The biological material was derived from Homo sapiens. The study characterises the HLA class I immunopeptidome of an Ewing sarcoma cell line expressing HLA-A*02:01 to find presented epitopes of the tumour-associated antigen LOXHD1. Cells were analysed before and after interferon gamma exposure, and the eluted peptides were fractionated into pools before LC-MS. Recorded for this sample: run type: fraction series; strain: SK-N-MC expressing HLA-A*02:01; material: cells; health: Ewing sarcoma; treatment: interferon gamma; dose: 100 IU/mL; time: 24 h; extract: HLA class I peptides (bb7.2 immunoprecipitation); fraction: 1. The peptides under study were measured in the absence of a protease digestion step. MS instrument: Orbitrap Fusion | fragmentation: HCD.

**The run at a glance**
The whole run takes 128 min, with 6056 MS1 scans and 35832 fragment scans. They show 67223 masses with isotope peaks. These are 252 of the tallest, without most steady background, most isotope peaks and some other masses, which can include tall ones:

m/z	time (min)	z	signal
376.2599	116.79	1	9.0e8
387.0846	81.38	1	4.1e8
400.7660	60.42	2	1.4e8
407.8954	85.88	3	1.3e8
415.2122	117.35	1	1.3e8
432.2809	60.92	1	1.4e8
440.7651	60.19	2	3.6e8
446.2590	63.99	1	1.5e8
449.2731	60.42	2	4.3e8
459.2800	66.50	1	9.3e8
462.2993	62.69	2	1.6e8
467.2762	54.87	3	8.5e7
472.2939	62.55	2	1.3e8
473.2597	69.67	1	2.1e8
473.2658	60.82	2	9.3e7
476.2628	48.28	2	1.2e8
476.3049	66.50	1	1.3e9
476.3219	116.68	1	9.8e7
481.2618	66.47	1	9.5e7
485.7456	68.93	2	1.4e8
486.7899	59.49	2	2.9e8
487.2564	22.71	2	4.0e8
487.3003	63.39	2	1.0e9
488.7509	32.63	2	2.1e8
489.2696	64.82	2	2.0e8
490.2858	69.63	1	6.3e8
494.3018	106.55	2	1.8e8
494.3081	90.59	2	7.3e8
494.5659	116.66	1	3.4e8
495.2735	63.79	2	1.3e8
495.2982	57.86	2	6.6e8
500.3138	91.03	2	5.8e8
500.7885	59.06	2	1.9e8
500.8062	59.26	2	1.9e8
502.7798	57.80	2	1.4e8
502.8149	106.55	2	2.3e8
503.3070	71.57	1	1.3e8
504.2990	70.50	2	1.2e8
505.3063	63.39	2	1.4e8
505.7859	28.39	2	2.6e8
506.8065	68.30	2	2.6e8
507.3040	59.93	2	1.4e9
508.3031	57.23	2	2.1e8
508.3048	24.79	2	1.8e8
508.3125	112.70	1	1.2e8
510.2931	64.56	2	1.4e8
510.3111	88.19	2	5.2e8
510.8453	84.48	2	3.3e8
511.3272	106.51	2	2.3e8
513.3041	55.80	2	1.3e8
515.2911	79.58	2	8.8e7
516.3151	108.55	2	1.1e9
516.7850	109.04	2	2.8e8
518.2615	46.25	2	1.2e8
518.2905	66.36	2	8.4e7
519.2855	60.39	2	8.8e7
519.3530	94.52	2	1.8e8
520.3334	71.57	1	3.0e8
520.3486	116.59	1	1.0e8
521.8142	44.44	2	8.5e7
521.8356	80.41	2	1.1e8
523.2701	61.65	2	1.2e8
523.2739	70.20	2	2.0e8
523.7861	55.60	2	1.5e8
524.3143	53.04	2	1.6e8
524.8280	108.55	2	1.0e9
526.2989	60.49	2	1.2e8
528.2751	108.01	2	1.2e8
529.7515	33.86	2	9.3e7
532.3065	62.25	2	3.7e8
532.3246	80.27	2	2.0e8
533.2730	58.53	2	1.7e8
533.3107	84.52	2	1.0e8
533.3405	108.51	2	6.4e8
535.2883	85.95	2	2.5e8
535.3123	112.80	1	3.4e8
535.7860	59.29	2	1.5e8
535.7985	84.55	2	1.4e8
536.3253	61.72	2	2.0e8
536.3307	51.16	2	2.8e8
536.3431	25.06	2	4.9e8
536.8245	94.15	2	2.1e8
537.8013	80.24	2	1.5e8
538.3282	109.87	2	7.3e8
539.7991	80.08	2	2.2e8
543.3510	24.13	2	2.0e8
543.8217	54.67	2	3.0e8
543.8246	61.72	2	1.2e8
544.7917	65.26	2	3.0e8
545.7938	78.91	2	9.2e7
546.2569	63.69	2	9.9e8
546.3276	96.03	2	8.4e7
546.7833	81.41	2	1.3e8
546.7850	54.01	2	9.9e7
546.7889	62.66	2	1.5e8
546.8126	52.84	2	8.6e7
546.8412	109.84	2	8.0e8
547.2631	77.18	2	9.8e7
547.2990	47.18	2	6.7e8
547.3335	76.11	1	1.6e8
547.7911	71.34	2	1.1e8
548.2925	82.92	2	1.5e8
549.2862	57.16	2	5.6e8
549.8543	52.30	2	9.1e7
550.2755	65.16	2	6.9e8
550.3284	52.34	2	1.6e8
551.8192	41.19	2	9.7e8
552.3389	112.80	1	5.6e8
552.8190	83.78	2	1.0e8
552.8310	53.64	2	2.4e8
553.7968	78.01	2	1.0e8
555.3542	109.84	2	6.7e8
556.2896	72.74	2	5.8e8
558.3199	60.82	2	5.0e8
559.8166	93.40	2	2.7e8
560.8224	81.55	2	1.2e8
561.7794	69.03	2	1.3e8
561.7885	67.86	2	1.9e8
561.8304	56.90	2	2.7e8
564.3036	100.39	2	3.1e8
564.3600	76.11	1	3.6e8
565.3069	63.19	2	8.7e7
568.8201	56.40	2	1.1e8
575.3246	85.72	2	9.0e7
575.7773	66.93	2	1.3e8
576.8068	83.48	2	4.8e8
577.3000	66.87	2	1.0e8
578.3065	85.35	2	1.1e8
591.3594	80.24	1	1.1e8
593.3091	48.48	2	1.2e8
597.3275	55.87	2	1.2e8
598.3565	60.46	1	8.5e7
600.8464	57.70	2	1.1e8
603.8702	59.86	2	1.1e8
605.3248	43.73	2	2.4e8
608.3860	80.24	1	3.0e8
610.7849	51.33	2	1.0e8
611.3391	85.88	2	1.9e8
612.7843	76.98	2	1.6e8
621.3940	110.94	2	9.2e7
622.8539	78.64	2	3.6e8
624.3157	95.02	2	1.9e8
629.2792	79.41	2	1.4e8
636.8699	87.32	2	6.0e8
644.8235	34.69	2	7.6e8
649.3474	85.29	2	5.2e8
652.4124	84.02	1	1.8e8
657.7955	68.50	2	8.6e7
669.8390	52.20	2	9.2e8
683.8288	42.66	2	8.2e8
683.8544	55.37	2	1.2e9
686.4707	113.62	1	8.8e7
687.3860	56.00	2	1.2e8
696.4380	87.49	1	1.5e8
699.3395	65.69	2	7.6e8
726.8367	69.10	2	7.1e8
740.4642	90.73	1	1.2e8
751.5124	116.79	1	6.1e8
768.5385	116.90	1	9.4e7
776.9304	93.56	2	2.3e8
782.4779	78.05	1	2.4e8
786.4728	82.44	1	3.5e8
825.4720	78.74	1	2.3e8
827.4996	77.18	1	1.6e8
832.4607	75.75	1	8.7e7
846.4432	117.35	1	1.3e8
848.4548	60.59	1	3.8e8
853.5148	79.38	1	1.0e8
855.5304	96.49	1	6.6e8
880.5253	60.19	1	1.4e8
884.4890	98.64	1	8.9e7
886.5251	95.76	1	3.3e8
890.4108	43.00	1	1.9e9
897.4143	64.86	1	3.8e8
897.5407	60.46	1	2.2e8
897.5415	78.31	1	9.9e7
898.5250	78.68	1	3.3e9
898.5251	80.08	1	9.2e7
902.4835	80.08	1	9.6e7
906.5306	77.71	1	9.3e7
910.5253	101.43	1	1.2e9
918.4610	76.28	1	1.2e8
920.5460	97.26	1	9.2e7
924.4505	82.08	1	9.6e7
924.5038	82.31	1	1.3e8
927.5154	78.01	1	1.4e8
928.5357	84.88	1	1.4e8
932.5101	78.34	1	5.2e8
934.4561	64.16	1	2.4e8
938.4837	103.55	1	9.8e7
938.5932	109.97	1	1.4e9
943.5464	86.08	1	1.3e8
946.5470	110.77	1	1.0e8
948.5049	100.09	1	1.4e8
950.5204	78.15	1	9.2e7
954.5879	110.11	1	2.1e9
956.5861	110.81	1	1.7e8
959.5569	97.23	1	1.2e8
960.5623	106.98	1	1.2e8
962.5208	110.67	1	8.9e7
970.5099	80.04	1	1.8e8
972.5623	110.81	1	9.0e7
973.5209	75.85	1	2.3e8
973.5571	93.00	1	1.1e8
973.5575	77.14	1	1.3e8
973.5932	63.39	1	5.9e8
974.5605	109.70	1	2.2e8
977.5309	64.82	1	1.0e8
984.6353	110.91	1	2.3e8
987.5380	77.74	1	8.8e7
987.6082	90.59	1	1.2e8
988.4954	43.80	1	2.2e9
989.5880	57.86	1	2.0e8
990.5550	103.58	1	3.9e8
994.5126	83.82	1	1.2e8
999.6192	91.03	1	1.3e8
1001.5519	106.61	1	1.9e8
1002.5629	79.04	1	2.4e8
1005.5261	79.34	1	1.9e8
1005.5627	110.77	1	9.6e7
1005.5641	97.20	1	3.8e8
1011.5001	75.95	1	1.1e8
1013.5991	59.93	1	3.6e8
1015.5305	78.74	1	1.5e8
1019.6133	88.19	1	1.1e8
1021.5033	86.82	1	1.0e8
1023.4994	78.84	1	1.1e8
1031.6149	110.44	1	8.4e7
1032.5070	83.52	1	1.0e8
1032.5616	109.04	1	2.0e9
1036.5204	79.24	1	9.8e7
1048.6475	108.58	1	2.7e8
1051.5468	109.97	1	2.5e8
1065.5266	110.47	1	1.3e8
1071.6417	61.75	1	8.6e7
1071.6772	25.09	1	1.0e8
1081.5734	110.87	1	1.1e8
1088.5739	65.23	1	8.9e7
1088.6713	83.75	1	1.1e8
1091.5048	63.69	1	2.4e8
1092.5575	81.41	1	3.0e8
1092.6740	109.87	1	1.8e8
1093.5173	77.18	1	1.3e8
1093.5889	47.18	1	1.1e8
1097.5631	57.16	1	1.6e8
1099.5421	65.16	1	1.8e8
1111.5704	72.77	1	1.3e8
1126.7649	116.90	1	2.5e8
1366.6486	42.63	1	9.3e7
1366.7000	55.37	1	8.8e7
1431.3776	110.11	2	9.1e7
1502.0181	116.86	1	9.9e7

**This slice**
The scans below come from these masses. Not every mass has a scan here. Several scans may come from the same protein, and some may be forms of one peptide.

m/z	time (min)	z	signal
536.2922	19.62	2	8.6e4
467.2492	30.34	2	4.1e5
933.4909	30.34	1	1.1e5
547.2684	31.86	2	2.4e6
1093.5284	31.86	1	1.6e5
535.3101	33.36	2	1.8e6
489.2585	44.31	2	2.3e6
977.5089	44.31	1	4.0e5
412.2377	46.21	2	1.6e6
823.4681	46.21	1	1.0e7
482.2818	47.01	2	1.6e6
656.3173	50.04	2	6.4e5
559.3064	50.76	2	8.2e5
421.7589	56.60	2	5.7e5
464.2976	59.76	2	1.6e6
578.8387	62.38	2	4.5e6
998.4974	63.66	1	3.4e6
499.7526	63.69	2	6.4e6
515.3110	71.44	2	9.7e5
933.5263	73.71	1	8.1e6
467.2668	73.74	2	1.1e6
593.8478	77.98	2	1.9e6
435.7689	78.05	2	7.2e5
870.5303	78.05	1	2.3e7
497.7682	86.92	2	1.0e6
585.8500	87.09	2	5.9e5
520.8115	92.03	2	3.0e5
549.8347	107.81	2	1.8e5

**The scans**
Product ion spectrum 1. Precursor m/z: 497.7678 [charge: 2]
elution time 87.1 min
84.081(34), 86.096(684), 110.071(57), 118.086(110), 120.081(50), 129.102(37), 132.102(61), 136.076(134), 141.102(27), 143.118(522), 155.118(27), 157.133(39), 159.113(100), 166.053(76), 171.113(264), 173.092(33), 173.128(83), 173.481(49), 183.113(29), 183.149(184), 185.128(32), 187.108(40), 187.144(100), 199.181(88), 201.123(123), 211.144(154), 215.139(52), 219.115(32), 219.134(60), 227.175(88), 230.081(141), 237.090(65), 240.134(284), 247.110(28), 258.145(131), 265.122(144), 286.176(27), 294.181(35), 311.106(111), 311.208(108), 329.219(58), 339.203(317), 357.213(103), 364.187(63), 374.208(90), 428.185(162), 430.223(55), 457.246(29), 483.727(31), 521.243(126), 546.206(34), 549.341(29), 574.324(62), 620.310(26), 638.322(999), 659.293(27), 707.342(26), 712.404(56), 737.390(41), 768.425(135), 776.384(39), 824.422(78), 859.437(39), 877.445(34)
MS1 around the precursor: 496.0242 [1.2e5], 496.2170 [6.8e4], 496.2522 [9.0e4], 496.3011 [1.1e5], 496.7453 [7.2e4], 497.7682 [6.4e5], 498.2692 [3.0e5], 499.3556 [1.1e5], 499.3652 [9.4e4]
Assignment: GLSVPIYM(+15.99)V (confidence 99%)
Fragment ions: 86.096 (immonium L/I); 118.086 (y1); 136.076 (immonium Y); 143.118 (a2); 159.113 (int. SV-CO); 171.113 (b2); 183.149 (int. PI-CO); 187.108 (int. SV); 201.123 (y2-CH4SO); 211.144 (int. PI); 240.134 (b3-H2O); 247.110 (y2-H2O); 258.145 (b3); 265.122 (y2); 311.106 (int. YM(+15.99)); 329.219 (a4); 339.203 (b4-H2O); 357.213 (b4); 364.187 (y3-CH4SO); 374.208 (int. PIY); 428.185 (y3); 521.243 (int. PIYM(+15.99)); 549.341 (b6-H2O); 574.324 (y5-CH4SO); 638.322 (y5); 712.404 (b7-H2O); 737.390 (y6); 824.422 (y7); 859.437 (b8-H2O); 877.445 (b8)

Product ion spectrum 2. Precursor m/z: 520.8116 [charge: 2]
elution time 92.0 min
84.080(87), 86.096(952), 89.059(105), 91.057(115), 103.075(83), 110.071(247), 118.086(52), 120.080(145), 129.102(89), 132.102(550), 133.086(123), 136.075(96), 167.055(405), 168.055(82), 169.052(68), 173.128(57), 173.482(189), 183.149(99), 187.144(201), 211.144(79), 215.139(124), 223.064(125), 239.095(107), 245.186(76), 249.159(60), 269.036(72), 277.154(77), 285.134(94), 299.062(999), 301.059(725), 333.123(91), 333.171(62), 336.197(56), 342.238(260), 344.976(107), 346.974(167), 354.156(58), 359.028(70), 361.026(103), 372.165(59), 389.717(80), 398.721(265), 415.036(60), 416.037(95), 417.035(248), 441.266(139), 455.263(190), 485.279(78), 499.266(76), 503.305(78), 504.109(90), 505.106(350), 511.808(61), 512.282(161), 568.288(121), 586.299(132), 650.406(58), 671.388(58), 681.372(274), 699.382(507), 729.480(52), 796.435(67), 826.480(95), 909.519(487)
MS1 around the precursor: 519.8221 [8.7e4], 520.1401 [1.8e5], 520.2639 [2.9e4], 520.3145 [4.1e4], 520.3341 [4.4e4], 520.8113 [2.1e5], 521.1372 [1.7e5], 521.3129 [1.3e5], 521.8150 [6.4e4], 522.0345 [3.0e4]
Assignment: TLFHSLPLL (confidence 99%)
Fragment ions: 86.096 (immonium L/I); 110.071 (immonium H); 120.080 (immonium F); 132.102 (y1); 183.149 (int. LP-CO); 187.144 (a2); 211.144 (int. LP); 215.139 (b2); 245.186 (y2); 285.134 (int. FH); 342.238 (y3); 354.156 (int. FHS-H2O); 372.165 (int. FHS); 389.717 (b7-H2O^2); 398.721 (b7^2); 455.263 (b8^2); 499.266 (b4); 511.808 (p-H2O^2); 568.288 (b5-H2O); 586.299 (b5); 671.388 (a6); 681.372 (b6-H2O); 699.382 (b6); 796.435 (b7); 826.480 (y7); 909.519 (b8)

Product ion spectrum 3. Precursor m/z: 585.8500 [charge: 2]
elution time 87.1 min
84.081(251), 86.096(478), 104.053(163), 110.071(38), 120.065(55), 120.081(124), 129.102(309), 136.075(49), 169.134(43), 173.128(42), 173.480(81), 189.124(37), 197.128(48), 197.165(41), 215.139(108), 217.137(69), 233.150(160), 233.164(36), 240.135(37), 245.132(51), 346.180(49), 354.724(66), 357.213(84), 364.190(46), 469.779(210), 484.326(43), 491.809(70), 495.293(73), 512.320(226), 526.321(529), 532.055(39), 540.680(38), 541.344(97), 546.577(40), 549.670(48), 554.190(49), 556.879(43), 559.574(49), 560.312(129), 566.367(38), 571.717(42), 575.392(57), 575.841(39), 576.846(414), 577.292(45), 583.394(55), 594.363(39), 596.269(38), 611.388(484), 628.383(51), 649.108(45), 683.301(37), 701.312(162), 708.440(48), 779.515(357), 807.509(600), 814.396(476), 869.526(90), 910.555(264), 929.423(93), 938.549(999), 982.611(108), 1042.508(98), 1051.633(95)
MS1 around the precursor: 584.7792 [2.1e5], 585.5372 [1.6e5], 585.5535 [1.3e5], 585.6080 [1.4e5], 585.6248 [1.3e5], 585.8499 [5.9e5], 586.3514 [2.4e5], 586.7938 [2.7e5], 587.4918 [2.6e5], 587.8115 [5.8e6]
Assignment: RLLEVPVMLT (confidence 99%)
Fragment ions: 86.096 (immonium L/I); 104.053 (immonium M); 120.065 (y1); 169.134 (int. VP-CO); 197.128 (int. VP); 215.139 (y2-H2O); 217.137 (int. ML-CO); 233.150 (y2); 245.132 (int. ML); 346.180 (y3-H2O); 354.724 (b6^2); 364.190 (y3); 469.779 (b8^2); 484.326 (a4); 495.293 (b4-NH3); 512.320 (b4); 526.321 (b9^2); 560.312 (y5); 576.846 (p-H2O^2); 583.394 (a5); 594.363 (b5-NH3); 611.388 (b5); 708.440 (b6); 779.515 (a7); 807.509 (b7); 910.555 (a8); 938.549 (b8); 1051.633 (b9)

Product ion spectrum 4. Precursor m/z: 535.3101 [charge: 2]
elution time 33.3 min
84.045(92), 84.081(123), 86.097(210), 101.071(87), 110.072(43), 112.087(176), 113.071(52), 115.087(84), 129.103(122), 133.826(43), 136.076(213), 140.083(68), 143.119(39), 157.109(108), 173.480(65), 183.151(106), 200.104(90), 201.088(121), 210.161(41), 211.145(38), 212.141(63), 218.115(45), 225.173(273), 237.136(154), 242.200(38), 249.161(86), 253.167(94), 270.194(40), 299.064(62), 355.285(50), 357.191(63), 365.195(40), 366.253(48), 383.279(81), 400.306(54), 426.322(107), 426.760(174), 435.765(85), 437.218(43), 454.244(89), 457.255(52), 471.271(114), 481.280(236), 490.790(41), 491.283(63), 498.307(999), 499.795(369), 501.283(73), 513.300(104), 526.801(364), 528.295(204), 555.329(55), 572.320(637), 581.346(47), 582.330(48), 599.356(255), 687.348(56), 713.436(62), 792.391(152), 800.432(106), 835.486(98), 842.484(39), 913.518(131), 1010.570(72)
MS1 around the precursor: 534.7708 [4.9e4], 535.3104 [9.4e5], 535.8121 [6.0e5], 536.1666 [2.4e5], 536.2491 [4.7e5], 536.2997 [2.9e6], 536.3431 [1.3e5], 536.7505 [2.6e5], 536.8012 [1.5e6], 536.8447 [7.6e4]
Assignment: RLLDTPRQA (confidence 99%)
Fragment ions: 84.045 (immonium Q-NH3); 86.097 (immonium L/I); 101.071 (immonium Q); 112.087 (immonium R-NH3); 200.104 (y2-H2O); 201.088 (y2-NH3); 218.115 (y2); 242.200 (a2); 253.167 (b2-NH3); 270.194 (b2); 355.285 (a3); 357.191 (y3-NH3); 366.253 (b3-NH3); 383.279 (b3); 426.760 (b7^2); 454.244 (y4-NH3); 471.271 (y4); 481.280 (b4-NH3); 490.790 (b8^2); 498.307 (b4); 526.801 (p-NH3^2); 572.320 (y5); 581.346 (b5-H2O); 582.330 (b5-NH3); 599.356 (b5); 687.348 (y6); 800.432 (y7); 835.486 (b7-NH3); 913.518 (y8)

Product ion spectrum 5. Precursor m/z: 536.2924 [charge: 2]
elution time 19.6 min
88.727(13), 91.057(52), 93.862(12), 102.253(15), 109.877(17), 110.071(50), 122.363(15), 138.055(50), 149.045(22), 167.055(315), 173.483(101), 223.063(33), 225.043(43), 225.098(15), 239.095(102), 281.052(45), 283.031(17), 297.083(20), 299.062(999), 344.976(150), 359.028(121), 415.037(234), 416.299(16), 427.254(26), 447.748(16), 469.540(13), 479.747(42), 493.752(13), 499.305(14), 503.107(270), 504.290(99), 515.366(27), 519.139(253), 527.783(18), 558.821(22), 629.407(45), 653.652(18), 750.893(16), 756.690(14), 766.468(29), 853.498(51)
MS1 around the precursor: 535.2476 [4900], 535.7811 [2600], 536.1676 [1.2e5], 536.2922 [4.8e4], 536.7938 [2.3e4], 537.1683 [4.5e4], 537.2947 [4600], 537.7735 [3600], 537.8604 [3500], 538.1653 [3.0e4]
Assignment: AM(+15.99)SHNVKRL (confidence 90%)
Fragment ions: 110.071 (immonium H); 416.299 (y3); 427.254 (y7^2); 504.290 (p-CH4SO^2); 515.366 (y4); 629.407 (y5); 766.468 (y6); 853.498 (y7)

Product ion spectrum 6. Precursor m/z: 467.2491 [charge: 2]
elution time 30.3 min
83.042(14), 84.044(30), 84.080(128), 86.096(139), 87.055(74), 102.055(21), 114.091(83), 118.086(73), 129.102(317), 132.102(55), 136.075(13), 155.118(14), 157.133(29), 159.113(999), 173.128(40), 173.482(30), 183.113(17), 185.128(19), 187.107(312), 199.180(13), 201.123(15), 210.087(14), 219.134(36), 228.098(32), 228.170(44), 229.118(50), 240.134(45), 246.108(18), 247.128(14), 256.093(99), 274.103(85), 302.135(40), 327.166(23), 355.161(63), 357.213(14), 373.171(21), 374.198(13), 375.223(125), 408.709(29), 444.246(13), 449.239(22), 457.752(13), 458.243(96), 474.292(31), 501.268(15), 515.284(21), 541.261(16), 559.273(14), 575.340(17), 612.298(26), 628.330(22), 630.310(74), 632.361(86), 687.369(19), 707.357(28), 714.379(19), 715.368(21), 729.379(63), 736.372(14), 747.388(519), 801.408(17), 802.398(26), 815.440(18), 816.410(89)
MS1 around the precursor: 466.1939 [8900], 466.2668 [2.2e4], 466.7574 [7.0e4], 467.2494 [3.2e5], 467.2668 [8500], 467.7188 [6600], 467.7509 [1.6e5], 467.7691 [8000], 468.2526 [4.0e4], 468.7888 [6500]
Assignment: SVDGTVKEV (confidence 99%)
Fragment ions: 84.044 (immonium E-H2O); 84.080 (immonium K-NH3); 102.055 (immonium E); 118.086 (y1); 159.113 (a2); 173.128 (int. TV-CO); 183.113 (int. TV-H2O); 187.107 (b2); 201.123 (int. TV); 228.170 (int. VK); 229.118 (y2-H2O); 247.128 (y2); 256.093 (int. DGT-H2O); 274.103 (int. DGT); 302.135 (b3); 357.213 (y3-H2O); 373.171 (int. VDGT); 374.198 (y7^2); 375.223 (y3); 408.709 (b8^2); 458.243 (p-H2O^2); 474.292 (y4); 541.261 (b6-H2O); 559.273 (b6); 575.340 (y5); 632.361 (y6); 687.369 (b7); 729.379 (y7-H2O); 747.388 (y7); 816.410 (b8)

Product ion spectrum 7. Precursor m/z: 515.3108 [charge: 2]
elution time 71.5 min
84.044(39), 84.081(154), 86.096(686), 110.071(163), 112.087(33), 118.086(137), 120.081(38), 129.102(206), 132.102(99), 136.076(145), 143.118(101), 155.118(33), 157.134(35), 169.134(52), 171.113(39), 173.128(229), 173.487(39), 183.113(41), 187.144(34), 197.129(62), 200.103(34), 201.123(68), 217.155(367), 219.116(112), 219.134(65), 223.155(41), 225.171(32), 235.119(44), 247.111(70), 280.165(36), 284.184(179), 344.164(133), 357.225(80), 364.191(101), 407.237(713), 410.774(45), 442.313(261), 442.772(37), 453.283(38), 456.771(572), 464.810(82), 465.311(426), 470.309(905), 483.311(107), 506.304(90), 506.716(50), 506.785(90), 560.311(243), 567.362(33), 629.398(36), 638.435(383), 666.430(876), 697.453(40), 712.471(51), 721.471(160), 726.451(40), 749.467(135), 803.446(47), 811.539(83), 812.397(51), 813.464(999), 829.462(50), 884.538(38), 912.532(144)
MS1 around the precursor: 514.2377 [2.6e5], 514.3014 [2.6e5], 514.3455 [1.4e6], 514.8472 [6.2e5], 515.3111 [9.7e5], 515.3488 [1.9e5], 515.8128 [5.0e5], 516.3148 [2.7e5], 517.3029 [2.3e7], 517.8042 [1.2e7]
Assignment: RLSIPVM(+15.99)VV (confidence 99%)
Fragment ions: 86.096 (immonium L/I); 112.087 (immonium R-NH3); 118.086 (y1); 169.134 (int. PV-CO); 173.128 (int. LS-CO); 183.113 (int. LS-H2O); 197.129 (int. PV); 201.123 (int. LS); 217.155 (y2); 219.116 (int. VM(+15.99)-CO); 247.111 (int. VM(+15.99)); 284.184 (b5^2); 344.164 (int. PVM(+15.99)); 357.225 (b3); 364.191 (y3); 407.237 (b7^2); 442.313 (a4); 453.283 (b4-NH3); 456.771 (b8^2); 470.309 (b4); 483.311 (p-CH4SO^2); 506.304 (p-H2O^2); 560.311 (y5); 567.362 (b5); 638.435 (a6); 666.430 (b6); 749.467 (b7-CH4SO); 813.464 (b7); 884.538 (a8); 912.532 (b8)

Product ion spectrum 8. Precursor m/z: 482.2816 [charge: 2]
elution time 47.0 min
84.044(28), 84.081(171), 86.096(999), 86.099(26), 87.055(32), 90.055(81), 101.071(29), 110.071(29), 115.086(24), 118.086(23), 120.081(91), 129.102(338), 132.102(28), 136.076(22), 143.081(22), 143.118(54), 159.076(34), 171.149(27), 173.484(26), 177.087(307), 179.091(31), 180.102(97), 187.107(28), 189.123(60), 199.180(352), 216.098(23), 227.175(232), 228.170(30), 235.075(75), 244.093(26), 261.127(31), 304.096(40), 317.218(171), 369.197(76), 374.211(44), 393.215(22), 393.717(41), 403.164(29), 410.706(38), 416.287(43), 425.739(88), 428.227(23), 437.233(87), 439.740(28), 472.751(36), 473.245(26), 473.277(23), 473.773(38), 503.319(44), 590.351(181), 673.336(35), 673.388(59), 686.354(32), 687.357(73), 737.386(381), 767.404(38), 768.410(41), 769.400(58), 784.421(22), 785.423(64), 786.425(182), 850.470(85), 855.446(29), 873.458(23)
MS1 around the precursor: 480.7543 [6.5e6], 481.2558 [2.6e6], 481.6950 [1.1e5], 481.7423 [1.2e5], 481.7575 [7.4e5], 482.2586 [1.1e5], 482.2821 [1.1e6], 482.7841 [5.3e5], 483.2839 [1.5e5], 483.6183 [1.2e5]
Assignment: ILM(+15.99)SSVKGL (confidence 99%)
Fragment ions: 84.081 (immonium K-NH3); 86.096 (immonium L/I); 132.102 (y1); 187.107 (int. SV); 189.123 (y2); 199.180 (a2); 227.175 (b2); 228.170 (int. VK); 235.075 (int. M(+15.99)S); 261.127 (int. LM(+15.99)); 317.218 (y3); 369.197 (y7^2); 374.211 (b3); 416.287 (y4); 425.739 (y8^2); 473.277 (p-H2O^2); 503.319 (y5); 590.351 (y6); 673.388 (y7-CH4SO); 737.386 (y7); 850.470 (y8)

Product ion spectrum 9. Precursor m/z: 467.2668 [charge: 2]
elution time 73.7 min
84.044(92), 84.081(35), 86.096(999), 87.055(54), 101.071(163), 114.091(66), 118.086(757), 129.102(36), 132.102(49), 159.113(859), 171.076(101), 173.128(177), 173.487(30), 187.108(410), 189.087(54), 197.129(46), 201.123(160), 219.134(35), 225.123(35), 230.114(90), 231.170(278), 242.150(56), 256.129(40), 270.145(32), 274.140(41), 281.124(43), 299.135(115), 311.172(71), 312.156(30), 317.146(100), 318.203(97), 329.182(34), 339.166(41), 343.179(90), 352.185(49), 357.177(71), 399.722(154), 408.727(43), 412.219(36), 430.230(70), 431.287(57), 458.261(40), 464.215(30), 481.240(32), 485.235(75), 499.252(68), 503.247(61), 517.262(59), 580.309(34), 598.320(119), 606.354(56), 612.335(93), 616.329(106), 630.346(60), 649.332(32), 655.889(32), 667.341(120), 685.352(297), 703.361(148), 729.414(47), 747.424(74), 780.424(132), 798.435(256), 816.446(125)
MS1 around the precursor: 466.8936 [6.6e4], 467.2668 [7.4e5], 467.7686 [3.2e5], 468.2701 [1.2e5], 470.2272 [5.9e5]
Assignment: SVSTQLSLV (confidence 99%)
Fragment ions: 84.044 (immonium Q-NH3); 86.096 (immonium L/I); 101.071 (immonium Q); 118.086 (y1); 159.113 (a2); 171.076 (int. ST-H2O); 173.128 (int. LS-CO); 187.108 (b2); 189.087 (int. ST); 201.123 (int. LS); 230.114 (int. TQ); 231.170 (y2); 242.150 (int. QL); 256.129 (b3-H2O); 274.140 (b3); 299.135 (int. STQ-H2O); 311.172 (int. QLS-H2O); 317.146 (int. STQ); 318.203 (y3); 329.182 (int. QLS); 357.177 (b4-H2O); 430.230 (int. STQL); 431.287 (y4); 458.261 (p-H2O^2); 485.235 (b5-H2O); 503.247 (b5); 598.320 (b6-H2O); 616.329 (b6); 685.352 (b7-H2O); 703.361 (b7); 729.414 (y7-H2O); 747.424 (y7); 798.435 (b8-H2O); 816.446 (b8)

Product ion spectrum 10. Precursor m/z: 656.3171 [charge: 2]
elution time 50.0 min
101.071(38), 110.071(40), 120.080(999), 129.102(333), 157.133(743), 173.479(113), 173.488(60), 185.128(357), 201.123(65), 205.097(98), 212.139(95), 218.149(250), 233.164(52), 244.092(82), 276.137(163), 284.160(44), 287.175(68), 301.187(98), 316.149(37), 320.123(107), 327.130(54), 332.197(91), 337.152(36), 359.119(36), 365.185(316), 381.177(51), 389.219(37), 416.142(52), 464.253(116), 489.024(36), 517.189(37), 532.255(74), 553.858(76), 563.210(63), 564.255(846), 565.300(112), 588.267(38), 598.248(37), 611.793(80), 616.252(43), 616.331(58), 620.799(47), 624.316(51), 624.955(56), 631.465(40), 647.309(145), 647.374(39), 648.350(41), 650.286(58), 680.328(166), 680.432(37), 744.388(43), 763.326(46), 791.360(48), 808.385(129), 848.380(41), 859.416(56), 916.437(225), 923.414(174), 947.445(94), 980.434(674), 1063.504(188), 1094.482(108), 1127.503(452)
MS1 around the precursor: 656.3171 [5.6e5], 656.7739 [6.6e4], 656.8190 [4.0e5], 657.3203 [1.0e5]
Assignment: ALFGDQDTVM(+15.99)KA (confidence 99%)
Fragment ions: 101.071 (immonium Q); 120.080 (immonium F); 157.133 (a2); 185.128 (b2); 201.123 (y2-NH3); 205.097 (int. FG); 218.149 (y2); 244.092 (int. DQ); 276.137 (int. M(+15.99)K); 301.187 (y3-CH4SO); 316.149 (int. DTV); 320.123 (int. FGD); 332.197 (b3); 359.119 (int. DQD); 365.185 (y3); 389.219 (b4); 416.142 (int. GDQD); 464.253 (y4); 532.255 (y10-CH4SO^2); 564.255 (y10^2); 565.300 (y5); 611.793 (b11^2); 616.331 (y6-CH4SO); 620.799 (y11^2); 624.316 (p-CH4SO^2); 647.309 (p-H2O^2); 680.328 (y6); 744.388 (y7-CH4SO); 791.360 (y7-NH3); 808.385 (y7); 848.380 (b8); 859.416 (y8-CH4SO); 916.437 (y9-CH4SO); 923.414 (y8); 947.445 (b9); 980.434 (y9); 1063.504 (y10-CH4SO); 1094.482 (b10); 1127.503 (y10)

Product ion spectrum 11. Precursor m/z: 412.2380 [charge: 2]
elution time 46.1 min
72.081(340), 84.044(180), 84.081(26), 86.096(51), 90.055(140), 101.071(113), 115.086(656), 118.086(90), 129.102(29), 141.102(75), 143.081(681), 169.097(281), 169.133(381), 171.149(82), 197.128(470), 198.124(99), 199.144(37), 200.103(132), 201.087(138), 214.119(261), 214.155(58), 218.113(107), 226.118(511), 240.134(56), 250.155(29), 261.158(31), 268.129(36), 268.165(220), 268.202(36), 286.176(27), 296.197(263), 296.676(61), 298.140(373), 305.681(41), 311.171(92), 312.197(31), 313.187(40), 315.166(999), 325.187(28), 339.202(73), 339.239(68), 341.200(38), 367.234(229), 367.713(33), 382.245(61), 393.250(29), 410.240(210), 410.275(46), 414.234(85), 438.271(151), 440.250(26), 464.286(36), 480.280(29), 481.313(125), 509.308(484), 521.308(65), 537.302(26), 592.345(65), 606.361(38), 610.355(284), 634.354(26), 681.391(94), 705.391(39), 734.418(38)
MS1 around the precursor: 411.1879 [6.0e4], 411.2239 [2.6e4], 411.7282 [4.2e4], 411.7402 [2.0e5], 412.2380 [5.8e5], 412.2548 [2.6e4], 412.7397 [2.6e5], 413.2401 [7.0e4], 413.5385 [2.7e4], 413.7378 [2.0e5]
Assignment: AAAPVVPQA (confidence 99%)
Fragment ions: 72.081 (immonium V); 84.044 (immonium Q-NH3); 90.055 (y1); 101.071 (immonium Q); 115.086 (a2); 141.102 (int. AP-CO); 143.081 (b2); 169.097 (int. AP); 169.133 (int. PV-CO); 171.149 (int. VV-CO); 197.128 (int. PV); 198.124 (int. PQ-CO); 199.144 (int. VV); 200.103 (y2-H2O); 201.087 (y2-NH3); 214.119 (b3); 218.113 (y2); 226.118 (int. PQ); 240.134 (int. AAP); 268.165 (int. APV); 296.197 (int. PVV); 298.140 (y3-NH3); 311.171 (b4); 315.166 (y3); 325.187 (int. VPQ); 339.202 (int. AAPV); 367.234 (int. APVV); 382.245 (a5); 393.250 (int. PVVP); 410.240 (b5); 414.234 (y4); 481.313 (a6); 509.308 (b6); 521.308 (int. PVVPQ); 606.361 (b7); 610.355 (y6); 681.391 (y7); 734.418 (b8)

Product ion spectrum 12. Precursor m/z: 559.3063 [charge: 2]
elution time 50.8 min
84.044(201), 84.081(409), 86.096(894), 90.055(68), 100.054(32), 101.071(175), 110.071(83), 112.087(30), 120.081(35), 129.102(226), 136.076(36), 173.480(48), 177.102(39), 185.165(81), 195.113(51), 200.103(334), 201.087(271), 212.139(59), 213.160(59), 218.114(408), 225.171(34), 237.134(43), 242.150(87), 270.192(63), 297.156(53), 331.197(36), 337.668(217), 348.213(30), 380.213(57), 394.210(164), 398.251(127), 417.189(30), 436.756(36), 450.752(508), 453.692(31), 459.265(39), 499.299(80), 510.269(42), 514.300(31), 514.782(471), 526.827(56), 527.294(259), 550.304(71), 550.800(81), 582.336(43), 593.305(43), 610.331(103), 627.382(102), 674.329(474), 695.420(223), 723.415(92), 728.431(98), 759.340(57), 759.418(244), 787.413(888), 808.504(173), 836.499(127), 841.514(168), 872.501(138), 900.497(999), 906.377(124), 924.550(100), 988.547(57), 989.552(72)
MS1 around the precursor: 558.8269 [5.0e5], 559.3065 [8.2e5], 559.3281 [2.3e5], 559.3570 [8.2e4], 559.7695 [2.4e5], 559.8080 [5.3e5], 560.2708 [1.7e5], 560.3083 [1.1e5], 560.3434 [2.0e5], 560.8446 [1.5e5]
Assignment: RIQEM(+15.99)LLQA (confidence 99%)
Fragment ions: 84.044 (immonium E-H2O); 86.096 (immonium L/I); 90.055 (y1); 101.071 (immonium Q); 112.087 (immonium R-NH3); 200.103 (y2-H2O); 201.087 (y2-NH3); 218.114 (y2); 242.150 (int. IQ); 270.192 (b2); 331.197 (y3); 337.668 (b5^2); 394.210 (b6^2); 398.251 (b3); 450.752 (b7^2); 499.299 (a4); 510.269 (b4-NH3); 514.782 (b8^2); 527.294 (b4); 550.304 (p-H2O^2); 610.331 (b5-CH4SO); 674.329 (b5); 723.415 (b6-CH4SO); 759.418 (a6); 787.413 (b6); 836.499 (b7-CH4SO); 872.501 (a7); 900.497 (b7)
Probably mixed in: KM(+15.99)LTPRIEL [z=2] - 627.382 (y5); 728.431 (y6); 841.514 (y7); 988.547 (y8)

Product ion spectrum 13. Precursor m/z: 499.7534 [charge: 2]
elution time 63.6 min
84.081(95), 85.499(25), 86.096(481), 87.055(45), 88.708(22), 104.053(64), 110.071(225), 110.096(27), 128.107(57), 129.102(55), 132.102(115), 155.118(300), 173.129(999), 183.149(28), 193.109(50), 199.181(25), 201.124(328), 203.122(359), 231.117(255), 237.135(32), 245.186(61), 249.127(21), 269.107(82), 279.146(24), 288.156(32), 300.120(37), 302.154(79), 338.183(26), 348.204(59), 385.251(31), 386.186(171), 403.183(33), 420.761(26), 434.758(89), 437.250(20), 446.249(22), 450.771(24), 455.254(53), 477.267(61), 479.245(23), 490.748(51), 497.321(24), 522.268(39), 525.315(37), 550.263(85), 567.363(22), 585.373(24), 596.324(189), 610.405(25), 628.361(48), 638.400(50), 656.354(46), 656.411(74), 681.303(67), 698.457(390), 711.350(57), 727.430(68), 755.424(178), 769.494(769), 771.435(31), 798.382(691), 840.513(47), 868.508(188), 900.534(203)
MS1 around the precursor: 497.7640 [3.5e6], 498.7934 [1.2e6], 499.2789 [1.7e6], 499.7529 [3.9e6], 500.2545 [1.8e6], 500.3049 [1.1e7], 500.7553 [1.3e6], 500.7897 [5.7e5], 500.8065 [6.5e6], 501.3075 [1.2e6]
Assignment: SISDPIHMV (confidence 98%)
Fragment ions: 86.096 (immonium L/I); 104.053 (immonium M); 110.071 (immonium H); 173.129 (a2); 201.124 (b2); 249.127 (y2); 269.107 (int. HM); 288.156 (b3); 300.120 (int. SDP); 348.204 (int. PIH); 386.186 (y3); 403.183 (b4); 479.245 (int. PIHM); 490.748 (p-H2O^2); 596.324 (y5); 711.350 (y6); 798.382 (y7)
Probably mixed in: VMAPRTVLL [z=2] - 132.102 (y1); 231.117 (b2); 245.186 (y2); 302.154 (b3); 656.354 (b6); 698.457 (y6); 755.424 (b7); 769.494 (y7); 868.508 (b8); 900.534 (y8)

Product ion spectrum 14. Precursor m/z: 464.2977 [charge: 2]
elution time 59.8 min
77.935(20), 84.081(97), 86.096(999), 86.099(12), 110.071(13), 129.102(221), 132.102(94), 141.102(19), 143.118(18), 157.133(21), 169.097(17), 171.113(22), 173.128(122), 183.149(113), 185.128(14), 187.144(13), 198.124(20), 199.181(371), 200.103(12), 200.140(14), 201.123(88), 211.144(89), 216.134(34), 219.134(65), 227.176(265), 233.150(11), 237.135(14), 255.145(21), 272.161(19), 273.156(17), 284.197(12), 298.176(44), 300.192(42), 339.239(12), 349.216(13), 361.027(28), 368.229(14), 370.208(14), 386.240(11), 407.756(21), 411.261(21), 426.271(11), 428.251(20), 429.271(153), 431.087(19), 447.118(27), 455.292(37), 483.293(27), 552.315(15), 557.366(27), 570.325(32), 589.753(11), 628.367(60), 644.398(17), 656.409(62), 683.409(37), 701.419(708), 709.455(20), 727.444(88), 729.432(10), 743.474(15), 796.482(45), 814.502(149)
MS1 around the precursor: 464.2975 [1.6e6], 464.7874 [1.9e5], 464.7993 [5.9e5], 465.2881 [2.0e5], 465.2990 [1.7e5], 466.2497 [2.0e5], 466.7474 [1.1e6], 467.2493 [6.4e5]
Assignment: ILGSKPLSI (confidence 99%)
Fragment ions: 84.081 (immonium K-NH3); 86.096 (immonium L/I); 132.102 (y1); 143.118 (int. LG-CO); 171.113 (int. LG); 183.149 (int. PL-CO); 198.124 (int. SK-H2O); 199.181 (a2); 201.123 (y2-H2O); 211.144 (int. PL); 216.134 (int. SK); 219.134 (y2); 227.176 (b2); 255.145 (int. GSK-H2O); 273.156 (int. GSK); 284.197 (b3); 298.176 (int. PLS); 339.239 (int. KPL); 370.208 (int. GSKP); 386.240 (int. LGSK); 407.756 (y8^2); 411.261 (y4-H2O); 426.271 (int. SKPL); 429.271 (y4); 455.292 (p-H2O^2); 557.366 (y5); 644.398 (y6); 683.409 (y7-H2O); 701.419 (y7); 709.455 (b7); 814.502 (y8)

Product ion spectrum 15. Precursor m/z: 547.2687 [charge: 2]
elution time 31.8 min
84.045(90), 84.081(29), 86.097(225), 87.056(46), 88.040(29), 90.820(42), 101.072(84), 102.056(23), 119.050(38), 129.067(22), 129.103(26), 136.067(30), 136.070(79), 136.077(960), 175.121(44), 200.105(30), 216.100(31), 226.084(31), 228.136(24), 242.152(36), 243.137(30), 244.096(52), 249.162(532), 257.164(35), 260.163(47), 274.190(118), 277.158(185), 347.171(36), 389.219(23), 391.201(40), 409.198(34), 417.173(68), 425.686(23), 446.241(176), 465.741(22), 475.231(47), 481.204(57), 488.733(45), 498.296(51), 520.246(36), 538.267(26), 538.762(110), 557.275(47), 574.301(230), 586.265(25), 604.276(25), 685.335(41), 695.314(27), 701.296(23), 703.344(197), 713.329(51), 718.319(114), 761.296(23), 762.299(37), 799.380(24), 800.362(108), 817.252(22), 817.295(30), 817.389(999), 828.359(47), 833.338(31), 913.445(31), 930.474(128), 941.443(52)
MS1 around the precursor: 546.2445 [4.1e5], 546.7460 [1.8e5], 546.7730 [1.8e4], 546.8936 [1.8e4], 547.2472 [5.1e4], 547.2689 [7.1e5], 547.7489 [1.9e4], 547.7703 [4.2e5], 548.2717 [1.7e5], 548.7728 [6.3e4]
Assignment: YLNEQGDRV (confidence 99%)
Fragment ions: 84.045 (immonium E-H2O); 86.097 (immonium L/I); 87.056 (immonium N); 88.040 (immonium D); 101.072 (immonium Q); 102.056 (immonium E); 136.077 (immonium Y); 216.100 (int. NE-CO); 226.084 (int. NE-H2O); 228.136 (int. LN); 244.096 (int. NE); 249.162 (a2); 257.164 (y2-NH3); 274.190 (y2); 277.158 (b2); 389.219 (y3); 391.201 (b3); 409.198 (y7^2); 446.241 (y4); 465.741 (y8^2); 488.733 (b8^2); 520.246 (b4); 538.267 (p-H2O^2); 538.762 (p-NH3^2); 557.275 (y5-NH3); 574.301 (y5); 685.335 (y6-H2O); 703.344 (y6); 799.380 (y7-H2O); 800.362 (y7-NH3); 817.389 (y7); 913.445 (y8-NH3); 930.474 (y8)

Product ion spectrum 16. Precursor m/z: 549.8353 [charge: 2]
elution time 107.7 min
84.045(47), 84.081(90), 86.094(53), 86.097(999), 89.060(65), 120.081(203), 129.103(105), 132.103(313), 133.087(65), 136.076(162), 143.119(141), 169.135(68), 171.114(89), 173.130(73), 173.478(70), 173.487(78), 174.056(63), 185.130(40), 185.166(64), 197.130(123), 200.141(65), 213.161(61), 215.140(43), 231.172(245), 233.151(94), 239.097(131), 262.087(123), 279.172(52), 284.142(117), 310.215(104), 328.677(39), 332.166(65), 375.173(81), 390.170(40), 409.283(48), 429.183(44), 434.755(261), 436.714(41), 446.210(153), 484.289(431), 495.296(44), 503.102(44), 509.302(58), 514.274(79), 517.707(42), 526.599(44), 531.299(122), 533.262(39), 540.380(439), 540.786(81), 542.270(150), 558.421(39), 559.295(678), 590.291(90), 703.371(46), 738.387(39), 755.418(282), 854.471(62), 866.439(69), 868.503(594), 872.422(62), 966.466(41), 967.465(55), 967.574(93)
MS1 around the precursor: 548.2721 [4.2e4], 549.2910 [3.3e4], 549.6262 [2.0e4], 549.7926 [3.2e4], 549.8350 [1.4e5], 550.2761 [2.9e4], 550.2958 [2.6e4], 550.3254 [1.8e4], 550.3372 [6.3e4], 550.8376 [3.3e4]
Assignment: ALM(+15.99)NIPVLVL (confidence 99%)
Fragment ions: 86.097 (immonium L/I); 132.103 (y1); 169.135 (int. PV-CO); 185.130 (b2); 197.130 (int. PV); 213.161 (y2-H2O); 231.172 (y2); 262.087 (int. M(+15.99)N); 310.215 (int. IPV); 332.166 (b3); 375.173 (int. LM(+15.99)N); 409.283 (int. PVLV); 429.183 (b4-NH3); 446.210 (b4); 495.296 (b5-CH4SO); 531.299 (a5); 540.380 (y5); 542.270 (b5-NH3); 559.295 (b5); 738.387 (b7-NH3); 755.418 (b7); 868.503 (b8); 967.574 (b9)
Probably mixed in: SLM(+15.99)EILYTL [z=2] - 233.151 (y2); 509.302 (y4); 590.291 (b5); 703.371 (b6); 866.439 (b7)

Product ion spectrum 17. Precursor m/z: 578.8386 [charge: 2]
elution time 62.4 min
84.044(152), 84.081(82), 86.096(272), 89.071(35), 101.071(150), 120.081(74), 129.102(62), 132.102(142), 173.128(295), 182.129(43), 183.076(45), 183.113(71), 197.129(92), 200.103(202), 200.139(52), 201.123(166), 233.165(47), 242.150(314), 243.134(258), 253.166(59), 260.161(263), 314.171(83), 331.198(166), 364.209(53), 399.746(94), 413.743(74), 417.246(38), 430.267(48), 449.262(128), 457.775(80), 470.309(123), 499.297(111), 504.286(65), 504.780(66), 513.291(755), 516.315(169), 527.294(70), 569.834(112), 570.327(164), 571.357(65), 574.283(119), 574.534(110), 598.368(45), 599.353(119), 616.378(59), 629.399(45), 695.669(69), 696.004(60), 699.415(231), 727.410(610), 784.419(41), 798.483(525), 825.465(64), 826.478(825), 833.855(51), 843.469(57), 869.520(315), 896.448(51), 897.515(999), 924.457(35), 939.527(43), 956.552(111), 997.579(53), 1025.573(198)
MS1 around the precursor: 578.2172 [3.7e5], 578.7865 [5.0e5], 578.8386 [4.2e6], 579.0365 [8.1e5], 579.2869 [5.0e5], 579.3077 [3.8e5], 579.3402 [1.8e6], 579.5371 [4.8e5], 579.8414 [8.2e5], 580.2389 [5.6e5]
Assignment: SLLREQVAQL (confidence 99%)
Fragment ions: 84.044 (immonium E-H2O); 86.096 (immonium L/I); 101.071 (immonium Q); 132.102 (y1); 173.128 (a2); 183.113 (b2-H2O); 200.103 (int. AQ); 201.123 (b2); 242.150 (y2-H2O); 243.134 (y2-NH3); 260.161 (y2); 314.171 (y3-NH3); 331.198 (y3); 364.209 (b6^2); 413.743 (b7^2); 430.267 (y4); 449.262 (b8^2); 470.309 (b4); 504.286 (b9-H2O^2); 504.780 (b9-NH3^2); 513.291 (b9^2); 527.294 (int. LREQ); 569.834 (p-H2O^2); 570.327 (p-NH3^2); 571.357 (a5); 599.353 (b5); 699.415 (a6); 727.410 (b6); 798.483 (a7); 825.465 (y7-H2O); 826.478 (b7); 843.469 (y7); 869.520 (a8); 897.515 (b8); 939.527 (y8-NH3); 956.552 (y8); 997.579 (a9); 1025.573 (b9)

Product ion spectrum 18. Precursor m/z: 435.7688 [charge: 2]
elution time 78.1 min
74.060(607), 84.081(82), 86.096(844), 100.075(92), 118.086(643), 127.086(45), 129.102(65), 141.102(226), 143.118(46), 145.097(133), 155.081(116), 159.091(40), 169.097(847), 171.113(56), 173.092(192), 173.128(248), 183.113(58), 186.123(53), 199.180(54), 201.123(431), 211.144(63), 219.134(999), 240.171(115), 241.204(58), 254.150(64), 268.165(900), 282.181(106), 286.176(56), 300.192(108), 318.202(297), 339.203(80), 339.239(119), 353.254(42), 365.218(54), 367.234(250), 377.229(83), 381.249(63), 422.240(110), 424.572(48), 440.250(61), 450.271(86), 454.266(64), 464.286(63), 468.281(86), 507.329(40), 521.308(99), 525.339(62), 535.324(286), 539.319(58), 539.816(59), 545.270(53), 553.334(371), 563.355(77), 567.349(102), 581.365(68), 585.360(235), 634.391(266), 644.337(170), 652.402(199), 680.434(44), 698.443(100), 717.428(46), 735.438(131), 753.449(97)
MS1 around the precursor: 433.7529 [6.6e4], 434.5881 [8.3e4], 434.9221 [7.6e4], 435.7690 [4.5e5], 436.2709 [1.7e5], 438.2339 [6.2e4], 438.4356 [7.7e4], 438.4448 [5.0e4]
Assignment: ATLPAVVTV (confidence 99%)
Fragment ions: 74.060 (immonium T); 86.096 (immonium L/I); 100.075 (y1-H2O); 118.086 (y1); 141.102 (int. PA-CO); 143.118 (int. AV-CO); 145.097 (a2); 155.081 (b2-H2O); 169.097 (int. PA); 171.113 (int. AV); 173.092 (b2); 201.123 (y2-H2O); 211.144 (int. LP); 219.134 (y2); 268.165 (b3-H2O); 282.181 (int. LPA); 286.176 (b3); 300.192 (y3-H2O); 318.202 (y3); 365.218 (b4-H2O); 367.234 (int. PAVV); 381.249 (int. LPAV); 454.266 (b5); 468.281 (int. PAVVT); 525.339 (a6); 535.324 (b6-H2O); 553.334 (b6); 567.349 (y6-H2O); 585.360 (y6); 634.391 (b7-H2O); 652.402 (b7); 680.434 (y7-H2O); 698.443 (y7); 735.438 (b8-H2O); 753.449 (b8)

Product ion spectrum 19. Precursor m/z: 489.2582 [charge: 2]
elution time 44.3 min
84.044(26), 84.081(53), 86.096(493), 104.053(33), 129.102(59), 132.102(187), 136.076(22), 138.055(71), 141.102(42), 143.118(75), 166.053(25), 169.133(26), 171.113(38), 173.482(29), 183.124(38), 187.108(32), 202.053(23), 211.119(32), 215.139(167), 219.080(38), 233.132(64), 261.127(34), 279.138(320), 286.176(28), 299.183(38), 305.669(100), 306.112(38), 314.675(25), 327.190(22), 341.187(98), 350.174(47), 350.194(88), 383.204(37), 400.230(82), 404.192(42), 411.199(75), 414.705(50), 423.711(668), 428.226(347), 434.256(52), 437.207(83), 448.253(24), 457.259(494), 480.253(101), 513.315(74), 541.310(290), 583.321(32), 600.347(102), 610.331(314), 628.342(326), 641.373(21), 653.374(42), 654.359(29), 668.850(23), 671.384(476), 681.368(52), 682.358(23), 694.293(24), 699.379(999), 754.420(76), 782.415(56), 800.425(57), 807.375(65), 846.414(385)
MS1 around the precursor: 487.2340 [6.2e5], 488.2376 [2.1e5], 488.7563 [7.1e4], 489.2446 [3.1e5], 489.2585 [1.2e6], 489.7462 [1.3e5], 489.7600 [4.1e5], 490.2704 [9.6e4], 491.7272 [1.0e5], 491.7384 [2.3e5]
Assignment: RAAEISAM(+15.99)L (confidence 99%)
Fragment ions: 84.044 (immonium E-H2O); 86.096 (immonium L/I); 104.053 (immonium M); 132.102 (y1); 211.119 (b2-NH3); 215.139 (y2-CH4SO); 219.080 (int. AM(+15.99)); 261.127 (y2-H2O); 279.138 (y2); 286.176 (y3-CH4SO); 299.183 (b3); 305.669 (b6-H2O^2); 306.112 (int. SAM(+15.99)); 314.675 (b6^2); 341.187 (b7-H2O^2); 350.174 (y3); 350.194 (b7^2); 400.230 (a4); 411.199 (b4-NH3); 414.705 (b8-H2O^2); 423.711 (b8^2); 428.226 (b4); 437.207 (y4); 457.259 (p-CH4SO^2); 480.253 (p-H2O^2); 513.315 (a5); 541.310 (b5); 600.347 (a6); 610.331 (b6-H2O); 628.342 (b6); 671.384 (a7); 681.368 (b7-H2O); 682.358 (b7-NH3); 699.379 (b7); 782.415 (b8-CH4SO); 846.414 (b8)

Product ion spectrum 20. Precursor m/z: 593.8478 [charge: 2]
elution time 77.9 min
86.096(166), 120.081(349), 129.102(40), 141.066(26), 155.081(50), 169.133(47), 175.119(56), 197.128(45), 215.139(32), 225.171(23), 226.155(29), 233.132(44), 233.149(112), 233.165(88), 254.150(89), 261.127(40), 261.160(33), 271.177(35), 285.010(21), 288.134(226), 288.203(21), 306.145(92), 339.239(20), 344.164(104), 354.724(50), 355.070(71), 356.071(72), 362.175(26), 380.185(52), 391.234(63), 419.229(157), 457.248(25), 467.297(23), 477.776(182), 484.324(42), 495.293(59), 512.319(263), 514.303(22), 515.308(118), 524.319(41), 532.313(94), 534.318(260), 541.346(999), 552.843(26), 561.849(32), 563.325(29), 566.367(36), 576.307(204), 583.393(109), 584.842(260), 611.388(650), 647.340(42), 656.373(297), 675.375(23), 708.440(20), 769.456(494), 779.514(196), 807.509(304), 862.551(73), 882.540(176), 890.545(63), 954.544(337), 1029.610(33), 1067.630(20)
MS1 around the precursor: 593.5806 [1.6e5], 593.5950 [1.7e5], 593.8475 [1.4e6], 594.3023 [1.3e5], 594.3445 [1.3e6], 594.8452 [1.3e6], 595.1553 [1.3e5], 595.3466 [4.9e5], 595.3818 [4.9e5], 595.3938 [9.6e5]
Relative to scan 3, this peptide measures about 16.00 Da heavier. The peaks in common include scan 3's b4, b5, b6, b6^2, b7 and y2. Shifted by that mass, divided by the ion's charge: that scan's b8 to 954.544, b8^2 to 477.776, b9 to 1067.630, b9^2 to 534.318, y3 to 380.185.
Assignment: RLLEVPVM(+15.99)LT (confidence 99%)
Fragment ions: 86.096 (immonium L/I); 215.139 (y2-H2O); 233.149 (y2); 344.164 (int. PVM(+15.99)); 354.724 (b6^2); 362.175 (y3-H2O); 380.185 (y3); 457.248 (int. PVM(+15.99)L); 477.776 (b8^2); 484.324 (a4); 495.293 (b4-NH3); 512.319 (b4); 534.318 (b9^2); 561.849 (p-CH4SO^2); 576.307 (y5); 583.393 (a5); 584.842 (p-H2O^2); 611.388 (b5); 675.375 (y6); 708.440 (b6); 779.514 (a7); 807.509 (b7); 890.545 (b8-CH4SO); 954.544 (b8); 1067.630 (b9)

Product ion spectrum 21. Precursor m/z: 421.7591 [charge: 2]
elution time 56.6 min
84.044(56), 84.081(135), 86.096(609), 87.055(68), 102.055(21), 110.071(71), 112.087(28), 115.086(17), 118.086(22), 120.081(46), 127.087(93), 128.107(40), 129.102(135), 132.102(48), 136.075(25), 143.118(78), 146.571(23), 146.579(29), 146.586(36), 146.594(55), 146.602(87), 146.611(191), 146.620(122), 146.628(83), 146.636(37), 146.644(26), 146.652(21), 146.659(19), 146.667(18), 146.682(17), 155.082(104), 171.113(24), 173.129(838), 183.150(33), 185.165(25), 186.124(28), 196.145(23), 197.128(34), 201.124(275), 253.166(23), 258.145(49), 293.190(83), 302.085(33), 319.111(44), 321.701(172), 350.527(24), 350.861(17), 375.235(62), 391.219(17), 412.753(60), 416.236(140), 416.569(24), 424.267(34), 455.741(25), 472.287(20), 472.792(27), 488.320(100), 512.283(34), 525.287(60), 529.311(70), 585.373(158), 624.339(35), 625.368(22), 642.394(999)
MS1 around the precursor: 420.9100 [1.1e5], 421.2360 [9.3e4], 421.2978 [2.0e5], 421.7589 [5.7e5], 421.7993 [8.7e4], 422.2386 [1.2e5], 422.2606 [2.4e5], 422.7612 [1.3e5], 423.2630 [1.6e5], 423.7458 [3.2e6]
Assignment: SLGPIRSL (confidence 85%) / anything else (confidence 15%)
Fragment ions: 86.096 (immonium L/I); 112.087 (immonium R-NH3); 127.087 (int. GP-CO); 132.102 (y1); 143.118 (int. LG-CO); 155.082 (int. GP); 171.113 (int. LG); 173.129 (a2); 201.124 (b2); 258.145 (b3); 293.190 (y5^2); 321.701 (y6^2); 375.235 (y3); 412.753 (p-H2O^2); 424.267 (int. GPIR); 488.320 (y4); 585.373 (y5); 625.368 (y6-NH3); 642.394 (y6)

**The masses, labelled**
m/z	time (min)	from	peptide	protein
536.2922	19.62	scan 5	AM(+15.99)SHNVKRL	POP1
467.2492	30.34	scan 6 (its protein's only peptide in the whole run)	SVDGTVKEV	TNC (rests on one peptide)
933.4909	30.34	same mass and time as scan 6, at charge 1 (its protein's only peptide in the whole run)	SVDGTVKEV	TNC (rests on one peptide)
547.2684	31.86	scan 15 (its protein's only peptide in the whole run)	YLNEQGDRV	NOP10 (rests on one peptide)
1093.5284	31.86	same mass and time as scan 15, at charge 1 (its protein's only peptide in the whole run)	YLNEQGDRV	NOP10 (rests on one peptide)
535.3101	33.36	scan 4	RLLDTPRQA	CEP76
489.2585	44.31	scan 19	RAAEISAM(+15.99)L	POP1
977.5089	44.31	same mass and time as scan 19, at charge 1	RAAEISAM(+15.99)L	POP1
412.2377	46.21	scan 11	AAAPVVPQA	PCMT1
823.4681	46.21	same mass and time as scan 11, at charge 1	AAAPVVPQA	PCMT1
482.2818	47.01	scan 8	ILM(+15.99)SSVKGL	TMEM259
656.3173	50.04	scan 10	ALFGDQDTVM(+15.99)KA	SOX6
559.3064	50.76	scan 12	RIQEM(+15.99)LLQA	TMEM259
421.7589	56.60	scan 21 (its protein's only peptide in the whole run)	SLGPIRSL	FIGNL1 (rests on one peptide)
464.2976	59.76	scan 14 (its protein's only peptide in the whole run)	ILGSKPLSI	PABPC4L (rests on one peptide)
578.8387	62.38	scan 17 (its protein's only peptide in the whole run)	SLLREQVAQL	JUND (rests on one peptide)
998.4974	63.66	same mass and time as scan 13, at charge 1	SISDPIHMV	CEP76
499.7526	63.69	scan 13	SISDPIHMV	CEP76
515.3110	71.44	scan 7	RLSIPVM(+15.99)VV	TMEM259
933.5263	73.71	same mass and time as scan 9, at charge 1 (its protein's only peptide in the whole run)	SVSTQLSLV	SMIM30 (rests on one peptide)
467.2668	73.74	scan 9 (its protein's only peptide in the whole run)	SVSTQLSLV	SMIM30 (rests on one peptide)
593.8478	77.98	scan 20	RLLEVPVM(+15.99)LT	ISOC2
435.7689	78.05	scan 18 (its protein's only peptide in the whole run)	ATLPAVVTV	SAP30BP (rests on one peptide)
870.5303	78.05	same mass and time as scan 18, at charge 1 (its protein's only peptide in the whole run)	ATLPAVVTV	SAP30BP (rests on one peptide)
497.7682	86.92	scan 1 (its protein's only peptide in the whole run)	GLSVPIYM(+15.99)V	VPS26C (rests on one peptide)
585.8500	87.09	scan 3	RLLEVPVMLT	ISOC2
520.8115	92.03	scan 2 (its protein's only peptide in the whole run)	TLFHSLPLL	PIGA (rests on one peptide)
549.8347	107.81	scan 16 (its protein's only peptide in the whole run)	ALM(+15.99)NIPVLVL	DGUOK (rests on one peptide)

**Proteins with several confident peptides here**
- Scans 4 and 13: 2 peptides of Centrosomal protein of 76 kDa (CEP76, Q8TAP6). These scans cover residues 187-195 and 331-339 of its 659 residues.
- Scans 5 and 19: 2 peptides of Ribonucleases P/MRP protein subunit POP1 (POP1, Q99575). These scans cover residues 111-119 and 143-151 of its 1024 residues.
- Scans 7, 8 and 12: 3 peptides of Membralin (TMEM259, Q4ZIN3). These scans cover residues 229-237, 265-273 and 459-467 of its 620 residues.